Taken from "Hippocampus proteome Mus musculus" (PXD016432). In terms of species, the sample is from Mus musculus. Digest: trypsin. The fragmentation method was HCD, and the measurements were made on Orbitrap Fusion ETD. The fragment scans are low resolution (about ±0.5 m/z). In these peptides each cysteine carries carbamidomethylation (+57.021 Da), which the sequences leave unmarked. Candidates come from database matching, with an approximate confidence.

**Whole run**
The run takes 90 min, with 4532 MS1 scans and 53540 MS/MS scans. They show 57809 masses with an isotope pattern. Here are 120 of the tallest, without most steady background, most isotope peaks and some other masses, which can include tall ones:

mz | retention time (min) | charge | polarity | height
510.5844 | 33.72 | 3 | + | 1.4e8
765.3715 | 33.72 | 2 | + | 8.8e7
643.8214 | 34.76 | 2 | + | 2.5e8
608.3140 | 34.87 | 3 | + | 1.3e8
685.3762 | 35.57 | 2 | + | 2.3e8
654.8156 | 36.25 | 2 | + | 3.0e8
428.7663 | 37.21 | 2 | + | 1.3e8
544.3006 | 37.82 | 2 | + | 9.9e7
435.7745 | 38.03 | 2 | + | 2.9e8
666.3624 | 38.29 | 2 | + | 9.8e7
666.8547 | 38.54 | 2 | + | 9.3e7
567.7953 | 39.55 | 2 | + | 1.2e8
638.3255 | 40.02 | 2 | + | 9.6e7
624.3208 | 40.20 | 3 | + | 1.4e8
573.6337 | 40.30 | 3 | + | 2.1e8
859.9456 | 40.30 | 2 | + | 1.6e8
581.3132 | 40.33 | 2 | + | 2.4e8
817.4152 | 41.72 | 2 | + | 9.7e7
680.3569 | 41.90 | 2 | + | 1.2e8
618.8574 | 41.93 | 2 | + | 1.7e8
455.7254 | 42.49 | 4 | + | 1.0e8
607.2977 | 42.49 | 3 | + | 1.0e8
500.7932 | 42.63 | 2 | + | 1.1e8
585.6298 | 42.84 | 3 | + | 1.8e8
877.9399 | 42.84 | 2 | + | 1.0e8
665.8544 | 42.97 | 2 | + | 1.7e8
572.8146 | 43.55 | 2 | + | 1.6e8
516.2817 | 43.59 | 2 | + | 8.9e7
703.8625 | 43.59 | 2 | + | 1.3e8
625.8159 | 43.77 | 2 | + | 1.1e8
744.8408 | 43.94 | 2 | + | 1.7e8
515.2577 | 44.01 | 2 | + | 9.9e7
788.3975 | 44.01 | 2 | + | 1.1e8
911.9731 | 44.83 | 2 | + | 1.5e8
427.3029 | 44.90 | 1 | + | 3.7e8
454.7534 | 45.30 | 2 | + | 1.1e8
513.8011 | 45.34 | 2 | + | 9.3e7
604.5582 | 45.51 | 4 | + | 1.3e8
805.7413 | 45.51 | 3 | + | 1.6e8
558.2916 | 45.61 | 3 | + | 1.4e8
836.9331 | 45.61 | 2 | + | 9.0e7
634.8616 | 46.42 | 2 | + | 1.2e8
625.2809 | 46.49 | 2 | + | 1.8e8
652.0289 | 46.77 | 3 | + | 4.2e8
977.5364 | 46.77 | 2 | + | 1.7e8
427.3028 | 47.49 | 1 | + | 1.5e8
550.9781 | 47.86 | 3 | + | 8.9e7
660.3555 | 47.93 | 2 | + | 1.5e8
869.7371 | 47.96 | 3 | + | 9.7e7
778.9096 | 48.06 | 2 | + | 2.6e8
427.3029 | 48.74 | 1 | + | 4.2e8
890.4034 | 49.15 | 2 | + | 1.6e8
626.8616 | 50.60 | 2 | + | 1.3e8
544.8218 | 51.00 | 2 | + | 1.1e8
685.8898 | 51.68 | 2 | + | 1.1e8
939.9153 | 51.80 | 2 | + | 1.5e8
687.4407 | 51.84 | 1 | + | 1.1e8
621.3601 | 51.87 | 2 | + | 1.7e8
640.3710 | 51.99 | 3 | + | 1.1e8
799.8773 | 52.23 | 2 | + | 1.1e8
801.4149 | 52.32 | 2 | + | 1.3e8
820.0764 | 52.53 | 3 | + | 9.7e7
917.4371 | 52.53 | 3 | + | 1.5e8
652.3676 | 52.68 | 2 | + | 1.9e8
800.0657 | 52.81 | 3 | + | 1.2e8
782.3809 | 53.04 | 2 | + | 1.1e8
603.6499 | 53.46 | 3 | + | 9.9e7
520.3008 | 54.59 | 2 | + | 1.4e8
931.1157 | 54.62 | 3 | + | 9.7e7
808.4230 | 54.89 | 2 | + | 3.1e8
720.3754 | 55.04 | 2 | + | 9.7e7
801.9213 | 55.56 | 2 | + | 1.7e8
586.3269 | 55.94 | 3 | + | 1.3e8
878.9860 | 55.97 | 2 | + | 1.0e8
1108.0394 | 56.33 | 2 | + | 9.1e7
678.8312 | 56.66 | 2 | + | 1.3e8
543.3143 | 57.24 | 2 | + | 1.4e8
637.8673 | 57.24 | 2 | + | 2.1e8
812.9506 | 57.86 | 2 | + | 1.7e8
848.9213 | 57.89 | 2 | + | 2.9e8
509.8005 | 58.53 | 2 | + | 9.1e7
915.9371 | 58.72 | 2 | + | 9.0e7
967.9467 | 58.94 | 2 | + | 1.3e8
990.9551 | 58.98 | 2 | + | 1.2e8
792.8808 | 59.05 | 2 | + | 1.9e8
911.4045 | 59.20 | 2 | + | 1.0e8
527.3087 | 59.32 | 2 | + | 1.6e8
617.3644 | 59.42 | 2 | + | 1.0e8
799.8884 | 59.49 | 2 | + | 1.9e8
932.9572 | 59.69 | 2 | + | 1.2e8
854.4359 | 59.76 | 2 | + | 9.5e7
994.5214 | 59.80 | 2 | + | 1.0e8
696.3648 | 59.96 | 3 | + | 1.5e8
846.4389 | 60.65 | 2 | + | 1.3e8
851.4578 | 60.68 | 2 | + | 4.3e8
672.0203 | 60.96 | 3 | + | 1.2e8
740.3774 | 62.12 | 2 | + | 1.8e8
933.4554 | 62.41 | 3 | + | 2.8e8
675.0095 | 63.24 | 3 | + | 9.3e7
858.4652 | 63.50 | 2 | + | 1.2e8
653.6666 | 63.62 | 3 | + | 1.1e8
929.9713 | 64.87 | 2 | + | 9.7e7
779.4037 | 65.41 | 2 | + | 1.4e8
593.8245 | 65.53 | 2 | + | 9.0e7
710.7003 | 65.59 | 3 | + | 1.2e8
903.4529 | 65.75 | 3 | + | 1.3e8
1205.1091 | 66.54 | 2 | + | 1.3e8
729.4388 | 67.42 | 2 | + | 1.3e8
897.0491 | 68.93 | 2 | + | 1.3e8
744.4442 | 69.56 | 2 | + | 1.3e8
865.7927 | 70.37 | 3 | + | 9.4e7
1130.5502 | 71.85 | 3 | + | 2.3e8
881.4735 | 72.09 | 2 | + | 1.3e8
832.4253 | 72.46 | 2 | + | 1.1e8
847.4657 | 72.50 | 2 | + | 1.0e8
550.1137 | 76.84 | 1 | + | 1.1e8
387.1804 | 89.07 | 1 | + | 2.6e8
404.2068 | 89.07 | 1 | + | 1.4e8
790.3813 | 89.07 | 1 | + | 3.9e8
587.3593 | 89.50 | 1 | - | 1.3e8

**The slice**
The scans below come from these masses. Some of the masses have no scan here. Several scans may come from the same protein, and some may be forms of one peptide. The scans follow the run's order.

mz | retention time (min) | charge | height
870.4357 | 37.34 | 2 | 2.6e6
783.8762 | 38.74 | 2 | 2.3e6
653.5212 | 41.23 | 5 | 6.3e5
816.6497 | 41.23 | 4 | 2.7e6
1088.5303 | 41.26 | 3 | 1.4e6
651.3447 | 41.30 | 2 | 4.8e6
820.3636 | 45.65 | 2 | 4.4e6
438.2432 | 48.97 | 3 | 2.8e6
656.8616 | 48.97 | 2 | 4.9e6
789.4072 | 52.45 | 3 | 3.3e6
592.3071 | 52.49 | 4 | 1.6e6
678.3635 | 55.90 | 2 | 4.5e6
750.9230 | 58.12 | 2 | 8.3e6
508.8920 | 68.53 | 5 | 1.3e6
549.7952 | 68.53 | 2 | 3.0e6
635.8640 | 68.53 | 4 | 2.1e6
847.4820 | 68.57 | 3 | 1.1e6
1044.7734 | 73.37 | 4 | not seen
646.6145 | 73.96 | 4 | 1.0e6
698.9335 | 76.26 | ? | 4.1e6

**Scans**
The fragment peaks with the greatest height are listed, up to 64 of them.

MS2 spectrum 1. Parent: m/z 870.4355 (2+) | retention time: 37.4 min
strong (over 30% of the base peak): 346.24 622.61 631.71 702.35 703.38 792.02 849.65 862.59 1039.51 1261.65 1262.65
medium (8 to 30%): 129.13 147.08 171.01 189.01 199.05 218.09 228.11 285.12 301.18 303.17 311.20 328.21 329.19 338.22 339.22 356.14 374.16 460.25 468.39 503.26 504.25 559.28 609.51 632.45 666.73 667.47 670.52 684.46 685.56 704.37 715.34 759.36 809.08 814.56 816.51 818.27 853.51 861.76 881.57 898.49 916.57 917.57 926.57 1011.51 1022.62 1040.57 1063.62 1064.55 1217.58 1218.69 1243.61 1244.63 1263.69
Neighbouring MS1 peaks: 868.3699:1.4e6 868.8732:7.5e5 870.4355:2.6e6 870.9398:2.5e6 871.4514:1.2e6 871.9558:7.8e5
Ranked matches: unidentified

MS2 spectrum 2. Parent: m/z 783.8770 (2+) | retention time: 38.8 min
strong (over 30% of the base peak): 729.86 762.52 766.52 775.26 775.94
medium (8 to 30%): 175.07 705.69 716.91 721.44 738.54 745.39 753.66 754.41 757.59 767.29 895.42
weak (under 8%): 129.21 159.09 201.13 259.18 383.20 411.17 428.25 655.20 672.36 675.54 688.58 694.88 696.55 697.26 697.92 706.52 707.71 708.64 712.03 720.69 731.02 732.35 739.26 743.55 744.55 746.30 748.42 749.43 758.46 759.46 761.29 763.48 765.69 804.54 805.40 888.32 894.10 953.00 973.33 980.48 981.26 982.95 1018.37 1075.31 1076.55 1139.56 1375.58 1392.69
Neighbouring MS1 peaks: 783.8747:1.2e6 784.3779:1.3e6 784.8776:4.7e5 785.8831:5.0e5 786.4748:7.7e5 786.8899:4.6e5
Ranked matches: no peptide assigned

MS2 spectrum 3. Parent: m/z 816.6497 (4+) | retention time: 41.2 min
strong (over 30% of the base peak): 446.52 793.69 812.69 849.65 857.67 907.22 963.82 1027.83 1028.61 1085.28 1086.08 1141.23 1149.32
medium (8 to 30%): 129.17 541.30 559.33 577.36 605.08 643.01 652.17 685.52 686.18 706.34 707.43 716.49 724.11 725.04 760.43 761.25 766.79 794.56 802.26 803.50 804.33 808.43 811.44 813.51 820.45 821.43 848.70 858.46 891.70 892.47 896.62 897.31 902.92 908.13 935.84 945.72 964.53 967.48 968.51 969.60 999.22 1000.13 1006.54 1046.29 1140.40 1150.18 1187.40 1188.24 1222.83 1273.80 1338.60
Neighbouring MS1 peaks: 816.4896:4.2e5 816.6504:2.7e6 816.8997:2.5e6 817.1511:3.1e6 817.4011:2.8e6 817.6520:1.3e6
Ranked matches: {"KTETVCTFQDGALVQHQQWDGKESTITR": "99%"}
Identified fragments: 577.36 [y5], 706.34 [y6], 891.70 [y8], 446.52 [y8++], 1006.54 [y9], 793.69 [y13++], 857.67 [y14++], 907.22 [y15++], 963.82 [y16++], 999.22 [y17++], 1027.83 [y18++], 1085.28 [y19++], 1149.32 [y20++], 1222.83 [y21++], 935.84 [y24+++], 559.33 [b5], 820.45 [b7], 967.48 [b8], 1338.60 [b12], 1187.40 [b20++], 541.30 [b5-H2O], 685.52 [y18+++ or b18-H2O+++], 896.62 [b23+++ or y23-H2O+++], 707.43 [y6 M+1]

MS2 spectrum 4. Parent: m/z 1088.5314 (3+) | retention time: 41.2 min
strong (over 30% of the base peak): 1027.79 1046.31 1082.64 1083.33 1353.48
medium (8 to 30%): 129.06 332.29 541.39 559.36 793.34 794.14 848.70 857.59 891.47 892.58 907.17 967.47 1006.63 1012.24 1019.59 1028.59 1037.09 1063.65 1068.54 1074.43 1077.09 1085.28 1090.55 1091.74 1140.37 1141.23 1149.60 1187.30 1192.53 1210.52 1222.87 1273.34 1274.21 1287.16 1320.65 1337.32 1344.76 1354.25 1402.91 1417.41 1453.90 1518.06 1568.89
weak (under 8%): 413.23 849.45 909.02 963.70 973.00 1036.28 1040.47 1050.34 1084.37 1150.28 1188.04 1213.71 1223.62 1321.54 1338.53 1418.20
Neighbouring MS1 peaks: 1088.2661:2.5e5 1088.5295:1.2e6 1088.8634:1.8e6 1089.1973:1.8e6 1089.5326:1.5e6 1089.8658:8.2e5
Same neutral mass as scan 3, in a different charge state and at about the same time. The peaks in common include scan 3's y8, y9, y13++, y14++, y15++, y18++, y19++ and y21++.
Ranked matches: {"KTETVCTFQDGALVQHQQWDGKESTITR": "99%"}
Identified fragments: 891.47 [y8], 1006.63 [y9], 1320.65 [y11], 793.34 [y13++], 857.59 [y14++], 907.17 [y15++], 1027.79 [y18++], 1085.28 [y19++], 1222.87 [y21++], 1273.34 [y22++], 1353.48 [y23++], 1402.91 [y24++], 1518.06 [y26++], 1012.24 [y26+++], 1046.31 [y27+++], 559.36 [b5], 967.47 [b8], 1210.52 [b10], 1187.30 [b20++], 1213.71 [y21-H2O++], 541.39 [b5-H2O], 1192.53 [y10 or b10-H2O], 1082.64 [precursor-H2O+++], 1083.33 [precursor-NH3+++], 892.58 [y8 M+1]

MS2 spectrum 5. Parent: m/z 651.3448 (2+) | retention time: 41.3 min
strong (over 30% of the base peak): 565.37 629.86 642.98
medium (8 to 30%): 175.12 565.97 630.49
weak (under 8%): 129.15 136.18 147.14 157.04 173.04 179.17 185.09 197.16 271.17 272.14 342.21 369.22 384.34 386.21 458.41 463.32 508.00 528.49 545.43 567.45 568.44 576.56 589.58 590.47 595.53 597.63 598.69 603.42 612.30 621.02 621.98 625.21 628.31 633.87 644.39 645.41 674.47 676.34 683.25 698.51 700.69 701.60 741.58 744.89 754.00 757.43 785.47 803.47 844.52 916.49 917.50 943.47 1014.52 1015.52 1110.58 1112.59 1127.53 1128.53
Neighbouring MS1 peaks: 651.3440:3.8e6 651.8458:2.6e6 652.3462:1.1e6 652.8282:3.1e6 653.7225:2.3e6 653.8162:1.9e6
Ranked matches: {"[Carbamyl]-EGRLEESVALR": "85%", "something else": "15%"}
Identified fragments: 175.12 [y1], 545.43 [y5], 674.47 [y6], 803.47 [y7], 916.49 [y8], 565.37 [y10++], 173.04 [b1], 757.43 [b6], 943.47 [b8], 1014.52 [b9], 1127.53 [b10], 271.17 [y2-NH3], 917.50 [y8 M+1], 1015.52 [b9 M+1], 1128.53 [b10 M+1]

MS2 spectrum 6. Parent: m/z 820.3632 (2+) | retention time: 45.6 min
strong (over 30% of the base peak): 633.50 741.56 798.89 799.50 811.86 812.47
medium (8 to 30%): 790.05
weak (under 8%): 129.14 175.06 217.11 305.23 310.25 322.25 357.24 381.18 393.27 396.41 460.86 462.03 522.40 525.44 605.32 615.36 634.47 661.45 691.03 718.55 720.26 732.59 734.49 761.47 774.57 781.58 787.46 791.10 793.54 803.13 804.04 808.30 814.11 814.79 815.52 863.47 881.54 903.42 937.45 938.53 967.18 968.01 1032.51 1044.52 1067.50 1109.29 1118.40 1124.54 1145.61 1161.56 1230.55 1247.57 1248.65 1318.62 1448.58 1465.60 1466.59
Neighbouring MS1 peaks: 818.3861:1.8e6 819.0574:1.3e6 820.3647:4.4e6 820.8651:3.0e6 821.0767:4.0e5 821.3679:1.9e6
Ranked matches: {"[Carbamyl]-DTDSEEEIREAFR": "80%", "something else": "20%"}
Identified fragments: 175.06 [y1], 393.27 [y3], 522.40 [y4], 396.41 [y6++], 460.86 [y7++], 525.44 [y8++], 633.50 [y10++], 691.03 [y11++], 741.56 [y12++], 1465.60 [b12], 661.45 [y5-NH3], 774.57 [y6-NH3], 903.42 [y7-NH3], 1032.51 [y8-NH3], 1248.65 [y10-NH3], 732.59 [y12-H2O++], 1466.59 [b12 M+1]

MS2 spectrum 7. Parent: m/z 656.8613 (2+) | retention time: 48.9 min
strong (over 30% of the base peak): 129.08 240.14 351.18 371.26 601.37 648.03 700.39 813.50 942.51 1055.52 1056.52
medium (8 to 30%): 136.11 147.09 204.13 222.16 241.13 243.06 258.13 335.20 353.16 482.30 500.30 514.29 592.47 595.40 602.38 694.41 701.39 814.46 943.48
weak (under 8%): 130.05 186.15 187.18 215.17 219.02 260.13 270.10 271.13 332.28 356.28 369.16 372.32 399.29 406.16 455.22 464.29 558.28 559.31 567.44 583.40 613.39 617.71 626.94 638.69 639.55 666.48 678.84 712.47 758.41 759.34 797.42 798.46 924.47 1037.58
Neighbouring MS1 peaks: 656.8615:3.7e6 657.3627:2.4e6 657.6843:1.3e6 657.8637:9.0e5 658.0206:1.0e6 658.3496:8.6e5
Ranked matches: {"EKLELVSYFGK": "99%"}
Identified fragments: 147.09 [y1], 204.13 [y2], 351.18 [y3], 514.29 [y4], 601.37 [y5], 700.39 [y6], 813.50 [y7], 942.51 [y8], 1055.52 [y9], 592.47 [y10++], 258.13 [b2], 371.26 [b3], 500.30 [b4], 613.39 [b5], 712.47 [b6], 129.08 [y1-H2O], 186.15 [y2-H2O], 924.47 [y8-H2O], 1037.58 [y9-H2O], 240.14 [b2-H2O], 353.16 [b3-H2O], 482.30 [b4-H2O], 595.40 [b5-H2O], 694.41 [b6-H2O], 648.03 [precursor-H2O++], 136.11 [Imm-Y], 372.32 [b3 M+1], 602.38 [y5 M+1], 701.39 [y6 M+1], 814.46 [y7 M+1], 943.48 [y8 M+1], 1056.52 [y9 M+1]

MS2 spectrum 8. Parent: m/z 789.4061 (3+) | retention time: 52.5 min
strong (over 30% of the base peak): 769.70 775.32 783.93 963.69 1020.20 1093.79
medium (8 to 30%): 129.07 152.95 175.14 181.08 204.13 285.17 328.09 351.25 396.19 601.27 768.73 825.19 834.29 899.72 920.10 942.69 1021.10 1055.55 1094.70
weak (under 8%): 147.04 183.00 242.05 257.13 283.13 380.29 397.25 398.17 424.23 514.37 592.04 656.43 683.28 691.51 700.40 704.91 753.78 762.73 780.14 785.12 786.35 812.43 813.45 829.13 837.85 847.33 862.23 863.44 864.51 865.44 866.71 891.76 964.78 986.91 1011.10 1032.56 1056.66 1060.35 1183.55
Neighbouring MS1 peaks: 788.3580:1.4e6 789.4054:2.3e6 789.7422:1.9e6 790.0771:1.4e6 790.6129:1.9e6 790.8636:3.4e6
Against scan 7, the neutral mass is about 1053.49 Da heavier. Shared peaks include scan 7's y1, y2, y3, y4, y5, y7 and y9.
Ranked matches: {"[Carbamyl]-HFISGDEPKEKLELVSYFGK": "85%", "something else": "15%"}
Identified fragments: 147.04 [y1], 204.13 [y2], 351.25 [y3], 514.37 [y4], 601.27 [y5], 813.45 [y7], 1055.55 [y9], 769.70 [y13++], 920.10 [y16++], 963.69 [y17++], 1020.20 [y18++], 1093.79 [y19++], 181.08 [b1], 328.09 [b2], 1183.55 [b10], 656.43 [b11++], 129.07 [y1-H2O], 825.19 [y14-H2O++ or b14-H2O++], 834.29 [y14++ or b14++], 1056.66 [y9 M+1]

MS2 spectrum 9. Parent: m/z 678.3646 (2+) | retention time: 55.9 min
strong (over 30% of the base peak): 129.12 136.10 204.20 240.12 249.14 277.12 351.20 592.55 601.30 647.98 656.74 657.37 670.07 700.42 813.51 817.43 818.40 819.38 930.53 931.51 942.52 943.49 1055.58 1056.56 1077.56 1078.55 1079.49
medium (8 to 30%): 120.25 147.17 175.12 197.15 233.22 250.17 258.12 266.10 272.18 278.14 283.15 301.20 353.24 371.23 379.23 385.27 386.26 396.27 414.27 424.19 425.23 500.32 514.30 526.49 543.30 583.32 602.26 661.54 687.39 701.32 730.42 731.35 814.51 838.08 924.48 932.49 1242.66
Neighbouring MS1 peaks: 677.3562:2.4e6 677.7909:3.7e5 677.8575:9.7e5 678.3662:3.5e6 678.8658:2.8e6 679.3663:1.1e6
Relative to scan 7, the neutral mass is about 43.01 Da heavier. Recurring here: scan 7's y3, y4, y5, y6, y7, y8, y9 and y10++. Moved by the same mass: scan 7's b2 to 301.20, b3 to 414.27, b4 to 543.30.
Ranked matches: {"[Carbamyl]-EKLELVSYFGK": "70%", "EK[Carbamyl]LELVSYFGK": "10%", "something else": "20%"}
Positional isomers that this scan does not fully resolve.
Identified fragments for the first candidate: 147.17 [y1], 204.20 [y2], 351.20 [y3], 514.30 [y4], 601.30 [y5], 700.42 [y6], 813.51 [y7], 942.52 [y8], 1055.58 [y9], 592.55 [y10++], 301.20 [b2], 414.27 [b3], 543.30 [b4], 129.12 [y1-H2O], 924.48 [y8-H2O], 283.15 [b2-H2O], 396.27 [b3-H2O], 583.32 [y5-H2O or y10-H2O++], 120.25 [Imm-F], 136.10 [Imm-Y], 602.26 [y5 M+1], 701.32 [y6 M+1], 814.51 [y7 M+1], 943.49 [y8 M+1], 1056.56 [y9 M+1]

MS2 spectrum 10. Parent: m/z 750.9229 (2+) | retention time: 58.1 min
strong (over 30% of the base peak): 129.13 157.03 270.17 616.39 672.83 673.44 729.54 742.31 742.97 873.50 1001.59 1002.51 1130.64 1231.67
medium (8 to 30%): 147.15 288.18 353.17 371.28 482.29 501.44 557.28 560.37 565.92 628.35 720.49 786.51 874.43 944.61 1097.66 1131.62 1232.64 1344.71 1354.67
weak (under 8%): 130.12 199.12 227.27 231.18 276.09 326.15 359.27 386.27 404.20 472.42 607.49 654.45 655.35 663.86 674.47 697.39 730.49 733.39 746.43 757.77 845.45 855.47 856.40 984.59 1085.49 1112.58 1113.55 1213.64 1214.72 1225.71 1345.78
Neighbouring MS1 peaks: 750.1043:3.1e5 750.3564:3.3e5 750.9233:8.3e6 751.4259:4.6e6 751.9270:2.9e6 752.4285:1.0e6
Ranked matches: {"[Carbamyl]-IITEGASILRQEK": "90%"}
Identified fragments: 147.15 [y1], 276.09 [y2], 404.20 [y3], 560.37 [y4], 673.44 [y5], 786.51 [y6], 873.50 [y7], 944.61 [y8], 1001.59 [y9], 501.44 [y9++], 1130.64 [y10], 565.92 [y10++], 1231.67 [y11], 616.39 [y11++], 1344.71 [y12], 672.83 [y12++], 157.03 [b1], 270.17 [b2], 371.28 [b3], 557.28 [b5], 628.35 [b6], 1097.66 [b10], 1225.71 [b11], 1354.67 [b12], 386.27 [y3-H2O], 655.35 [y5-H2O], 855.47 [y7-H2O], 984.59 [y9-NH3], 1112.58 [y10-H2O], 1213.64 [y11-H2O], 607.49 [y11-H2O++], 663.86 [y12-H2O++], 353.17 [b3-H2O], 482.29 [b4-H2O], 697.39 [b7-H2O], 129.13 [a1], 472.42 [a4], 742.31 [precursor-H2O++], 674.47 [y5 M+1], 874.43 [y7 M+1], 1002.51 [y9 M+1], 1131.62 [y10 M+1], 1232.64 [y11 M+1], 1345.78 [y12 M+1]

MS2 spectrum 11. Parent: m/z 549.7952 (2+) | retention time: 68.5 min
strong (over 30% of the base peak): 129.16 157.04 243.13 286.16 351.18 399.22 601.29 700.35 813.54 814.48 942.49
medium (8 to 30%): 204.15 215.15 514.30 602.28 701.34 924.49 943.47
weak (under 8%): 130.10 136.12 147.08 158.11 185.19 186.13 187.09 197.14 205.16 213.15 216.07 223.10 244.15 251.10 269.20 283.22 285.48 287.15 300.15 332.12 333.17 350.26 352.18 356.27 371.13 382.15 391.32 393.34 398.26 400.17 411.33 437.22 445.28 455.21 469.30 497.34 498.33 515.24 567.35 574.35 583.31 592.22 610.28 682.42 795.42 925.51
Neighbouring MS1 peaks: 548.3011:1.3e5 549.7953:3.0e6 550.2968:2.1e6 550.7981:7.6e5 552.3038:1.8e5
Compared with scan 8, this peptide measures about 1267.62 Da lighter. The peaks in common include that scan's y1, y2, y3, y4, y5 and y7.
Ranked matches: {"[Carbamyl]-LELVSYFGK": "85%", "something else": "15%"}
Identified fragments: 147.08 [y1], 204.15 [y2], 351.18 [y3], 514.30 [y4], 601.29 [y5], 700.35 [y6], 813.54 [y7], 942.49 [y8], 157.04 [b1], 286.16 [b2], 399.22 [b3], 498.33 [b4], 583.31 [y5-H2O], 682.42 [y6-H2O], 795.42 [y7-H2O], 567.35 [b5-H2O], 129.16 [a1], 371.13 [a3], 924.49 [y8-H2O or a8], 136.12 [Imm-Y], 352.18 [y3 M+1], 400.17 [b3 M+1], 515.24 [y4 M+1], 602.28 [y5 M+1], 701.34 [y6 M+1], 814.48 [y7 M+1], 943.47 [y8 M+1]

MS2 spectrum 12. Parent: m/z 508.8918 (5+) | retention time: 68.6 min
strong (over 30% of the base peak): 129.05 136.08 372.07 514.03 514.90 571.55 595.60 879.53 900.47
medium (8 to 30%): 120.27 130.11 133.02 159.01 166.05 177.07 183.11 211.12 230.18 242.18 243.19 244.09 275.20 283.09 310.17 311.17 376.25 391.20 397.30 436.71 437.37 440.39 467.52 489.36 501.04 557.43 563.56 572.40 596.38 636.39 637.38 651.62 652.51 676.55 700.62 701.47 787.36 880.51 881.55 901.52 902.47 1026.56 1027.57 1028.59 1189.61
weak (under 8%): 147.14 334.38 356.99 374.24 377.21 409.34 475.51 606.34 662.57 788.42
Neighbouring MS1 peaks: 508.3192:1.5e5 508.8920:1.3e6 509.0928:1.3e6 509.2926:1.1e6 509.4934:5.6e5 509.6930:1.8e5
Ranked matches: {"LKPGLEKDFLPLYFGWFLTKK": "99%"}
Identified fragments: 147.14 [y1], 275.20 [y2], 376.25 [y3], 489.36 [y4], 636.39 [y5], 879.53 [y7], 440.39 [y7++], 1026.56 [y8], 514.03 [y8++], 1189.61 [y9], 595.60 [y9++], 700.62 [y11++], 467.52 [y11+++], 242.18 [b2], 571.55 [b10++], 676.55 [b12++], 129.05 [y1-H2O], 136.08 [Imm-Y], 159.01 [Imm-W], 637.38 [y5 M+1], 880.51 [y7 M+1]

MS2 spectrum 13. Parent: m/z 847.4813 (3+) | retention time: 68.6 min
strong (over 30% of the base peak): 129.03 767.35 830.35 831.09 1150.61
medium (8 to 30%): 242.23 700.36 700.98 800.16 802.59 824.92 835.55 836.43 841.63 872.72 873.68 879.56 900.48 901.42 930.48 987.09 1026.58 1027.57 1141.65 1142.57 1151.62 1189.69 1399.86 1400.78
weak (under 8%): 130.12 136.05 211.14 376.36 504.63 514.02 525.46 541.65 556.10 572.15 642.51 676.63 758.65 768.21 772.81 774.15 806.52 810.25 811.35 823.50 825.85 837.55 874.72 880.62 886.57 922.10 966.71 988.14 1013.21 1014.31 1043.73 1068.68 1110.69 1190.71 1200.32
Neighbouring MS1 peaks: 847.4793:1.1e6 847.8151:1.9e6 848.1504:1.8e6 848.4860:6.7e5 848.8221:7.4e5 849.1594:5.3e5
The same neutral mass as scan 12, at another charge and at about the same time. Recurring here: scan 12's b2, b12++, y3, y7, y8, y8++, y9 and y11++.
Ranked matches: {"LKPGLEKDFLPLYFGWFLTKK": "90%"}
Identified fragments: 376.36 [y3], 879.56 [y7], 1026.58 [y8], 514.02 [y8++], 1189.69 [y9], 1399.86 [y11], 700.36 [y11++], 830.35 [y13++], 1150.61 [y19++], 767.35 [y19+++], 242.23 [b2], 1141.65 [b10], 676.63 [b12++], 129.03 [y1-H2O], 841.63 [precursor-H2O+++], 136.05 [Imm-Y], 880.62 [y7 M+1], 1027.57 [y8 M+1], 1190.71 [y9 M+1]

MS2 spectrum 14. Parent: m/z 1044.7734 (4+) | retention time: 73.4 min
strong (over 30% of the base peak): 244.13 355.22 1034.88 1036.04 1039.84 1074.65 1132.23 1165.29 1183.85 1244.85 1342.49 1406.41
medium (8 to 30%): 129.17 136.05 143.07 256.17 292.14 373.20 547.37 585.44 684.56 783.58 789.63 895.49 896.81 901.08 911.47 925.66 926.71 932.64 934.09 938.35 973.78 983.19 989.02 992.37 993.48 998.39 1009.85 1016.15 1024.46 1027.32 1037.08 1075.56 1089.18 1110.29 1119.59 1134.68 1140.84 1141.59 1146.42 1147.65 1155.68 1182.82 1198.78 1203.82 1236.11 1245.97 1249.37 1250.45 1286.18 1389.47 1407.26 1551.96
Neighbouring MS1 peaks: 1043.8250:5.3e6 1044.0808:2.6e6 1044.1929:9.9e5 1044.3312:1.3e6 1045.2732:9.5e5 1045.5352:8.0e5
Ranked matches: {"[Carbamyl]-VLVLDDTNHERERLDQLFEMADQYQYQVVLVEPK": "85%", "something else": "15%"}
Identified fragments: 244.13 [y2], 373.20 [y3], 585.44 [y5], 684.56 [y6], 783.58 [y7], 911.47 [y8], 1074.65 [y9], 1198.78 [y29+++], 143.07 [b1], 256.17 [b2], 355.22 [b3], 989.02 [b16++], 1183.85 [b19++], 789.63 [b19+++], 1249.37 [b20++], 1342.49 [b22++], 1406.41 [b23++], 992.37 [b24+++], 1551.96 [b25++], 1034.88 [b25+++], 1132.23 [b27+++], 1155.68 [y19-H2O++], 1110.29 [b18-H2O++], 895.49 [b8-H2O or b22+++], 136.05 [Imm-Y], 1075.56 [y9 M+1]

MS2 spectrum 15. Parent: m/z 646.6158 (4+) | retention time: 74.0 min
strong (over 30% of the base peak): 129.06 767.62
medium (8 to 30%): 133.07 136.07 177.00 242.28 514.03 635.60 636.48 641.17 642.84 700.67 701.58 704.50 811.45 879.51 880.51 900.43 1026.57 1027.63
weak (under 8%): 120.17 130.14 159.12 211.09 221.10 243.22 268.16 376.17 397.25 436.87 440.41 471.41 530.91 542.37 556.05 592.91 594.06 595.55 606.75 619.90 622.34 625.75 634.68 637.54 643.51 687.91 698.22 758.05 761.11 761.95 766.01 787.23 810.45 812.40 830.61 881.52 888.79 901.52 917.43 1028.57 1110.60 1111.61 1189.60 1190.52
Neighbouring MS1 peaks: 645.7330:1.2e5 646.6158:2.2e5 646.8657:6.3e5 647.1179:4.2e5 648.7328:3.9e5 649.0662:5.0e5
Ranked matches: unidentified

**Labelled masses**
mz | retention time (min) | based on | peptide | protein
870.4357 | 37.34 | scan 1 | unknown | -
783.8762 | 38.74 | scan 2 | unknown | -
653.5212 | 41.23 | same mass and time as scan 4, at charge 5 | KTETVCTFQDGALVQHQQWDGKESTITR | Fabp5
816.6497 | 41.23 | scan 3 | KTETVCTFQDGALVQHQQWDGKESTITR | Fabp5
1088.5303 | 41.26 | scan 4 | KTETVCTFQDGALVQHQQWDGKESTITR | Fabp5
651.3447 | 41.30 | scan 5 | [Carbamyl]-EGRLEESVALR | Ppp3ca
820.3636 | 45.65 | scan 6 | [Carbamyl]-DTDSEEEIREAFR (uncertain) | Calm1 (or a close relative), if the peptide is right
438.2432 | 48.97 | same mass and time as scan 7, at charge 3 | EKLELVSYFGK | Cnp
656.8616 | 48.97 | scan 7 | EKLELVSYFGK | Cnp
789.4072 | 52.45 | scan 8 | [Carbamyl]-HFISGDEPKEKLELVSYFGK | Cnp
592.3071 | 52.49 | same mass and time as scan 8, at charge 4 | [Carbamyl]-HFISGDEPKEKLELVSYFGK | Cnp
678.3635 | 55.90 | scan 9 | [Carbamyl]-EKLELVSYFGK (uncertain) | Cnp, if the peptide is right
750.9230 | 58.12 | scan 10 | [Carbamyl]-IITEGASILRQEK | Ppp3ca
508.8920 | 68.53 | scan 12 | LKPGLEKDFLPLYFGWFLTKK | Cnp
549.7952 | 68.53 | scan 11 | [Carbamyl]-LELVSYFGK | Cnp
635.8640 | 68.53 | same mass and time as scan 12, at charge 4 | LKPGLEKDFLPLYFGWFLTKK | Cnp
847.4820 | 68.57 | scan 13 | LKPGLEKDFLPLYFGWFLTKK | Cnp
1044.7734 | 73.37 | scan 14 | [Carbamyl]-VLVLDDTNHERERLDQLFEMADQYQYQVVLVEPK | Cnp
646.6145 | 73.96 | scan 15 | unknown | -
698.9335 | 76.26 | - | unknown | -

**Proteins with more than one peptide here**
- Scans 5 and 10: 2 peptides of Protein phosphatase 3 catalytic subunit alpha (Ppp3ca, P63328). These scans cover residues 53-76 of its 521 residues.
- Scans 7, 8, 11, 12, 13 and 14: 5 peptides of 2',3'-cyclic-nucleotide 3'-phosphodiesterase (Cnp, P16330). These scans cover residues 117-150, 176-196 and 224-243 of its 420 residues. Scan 9 may belong here too.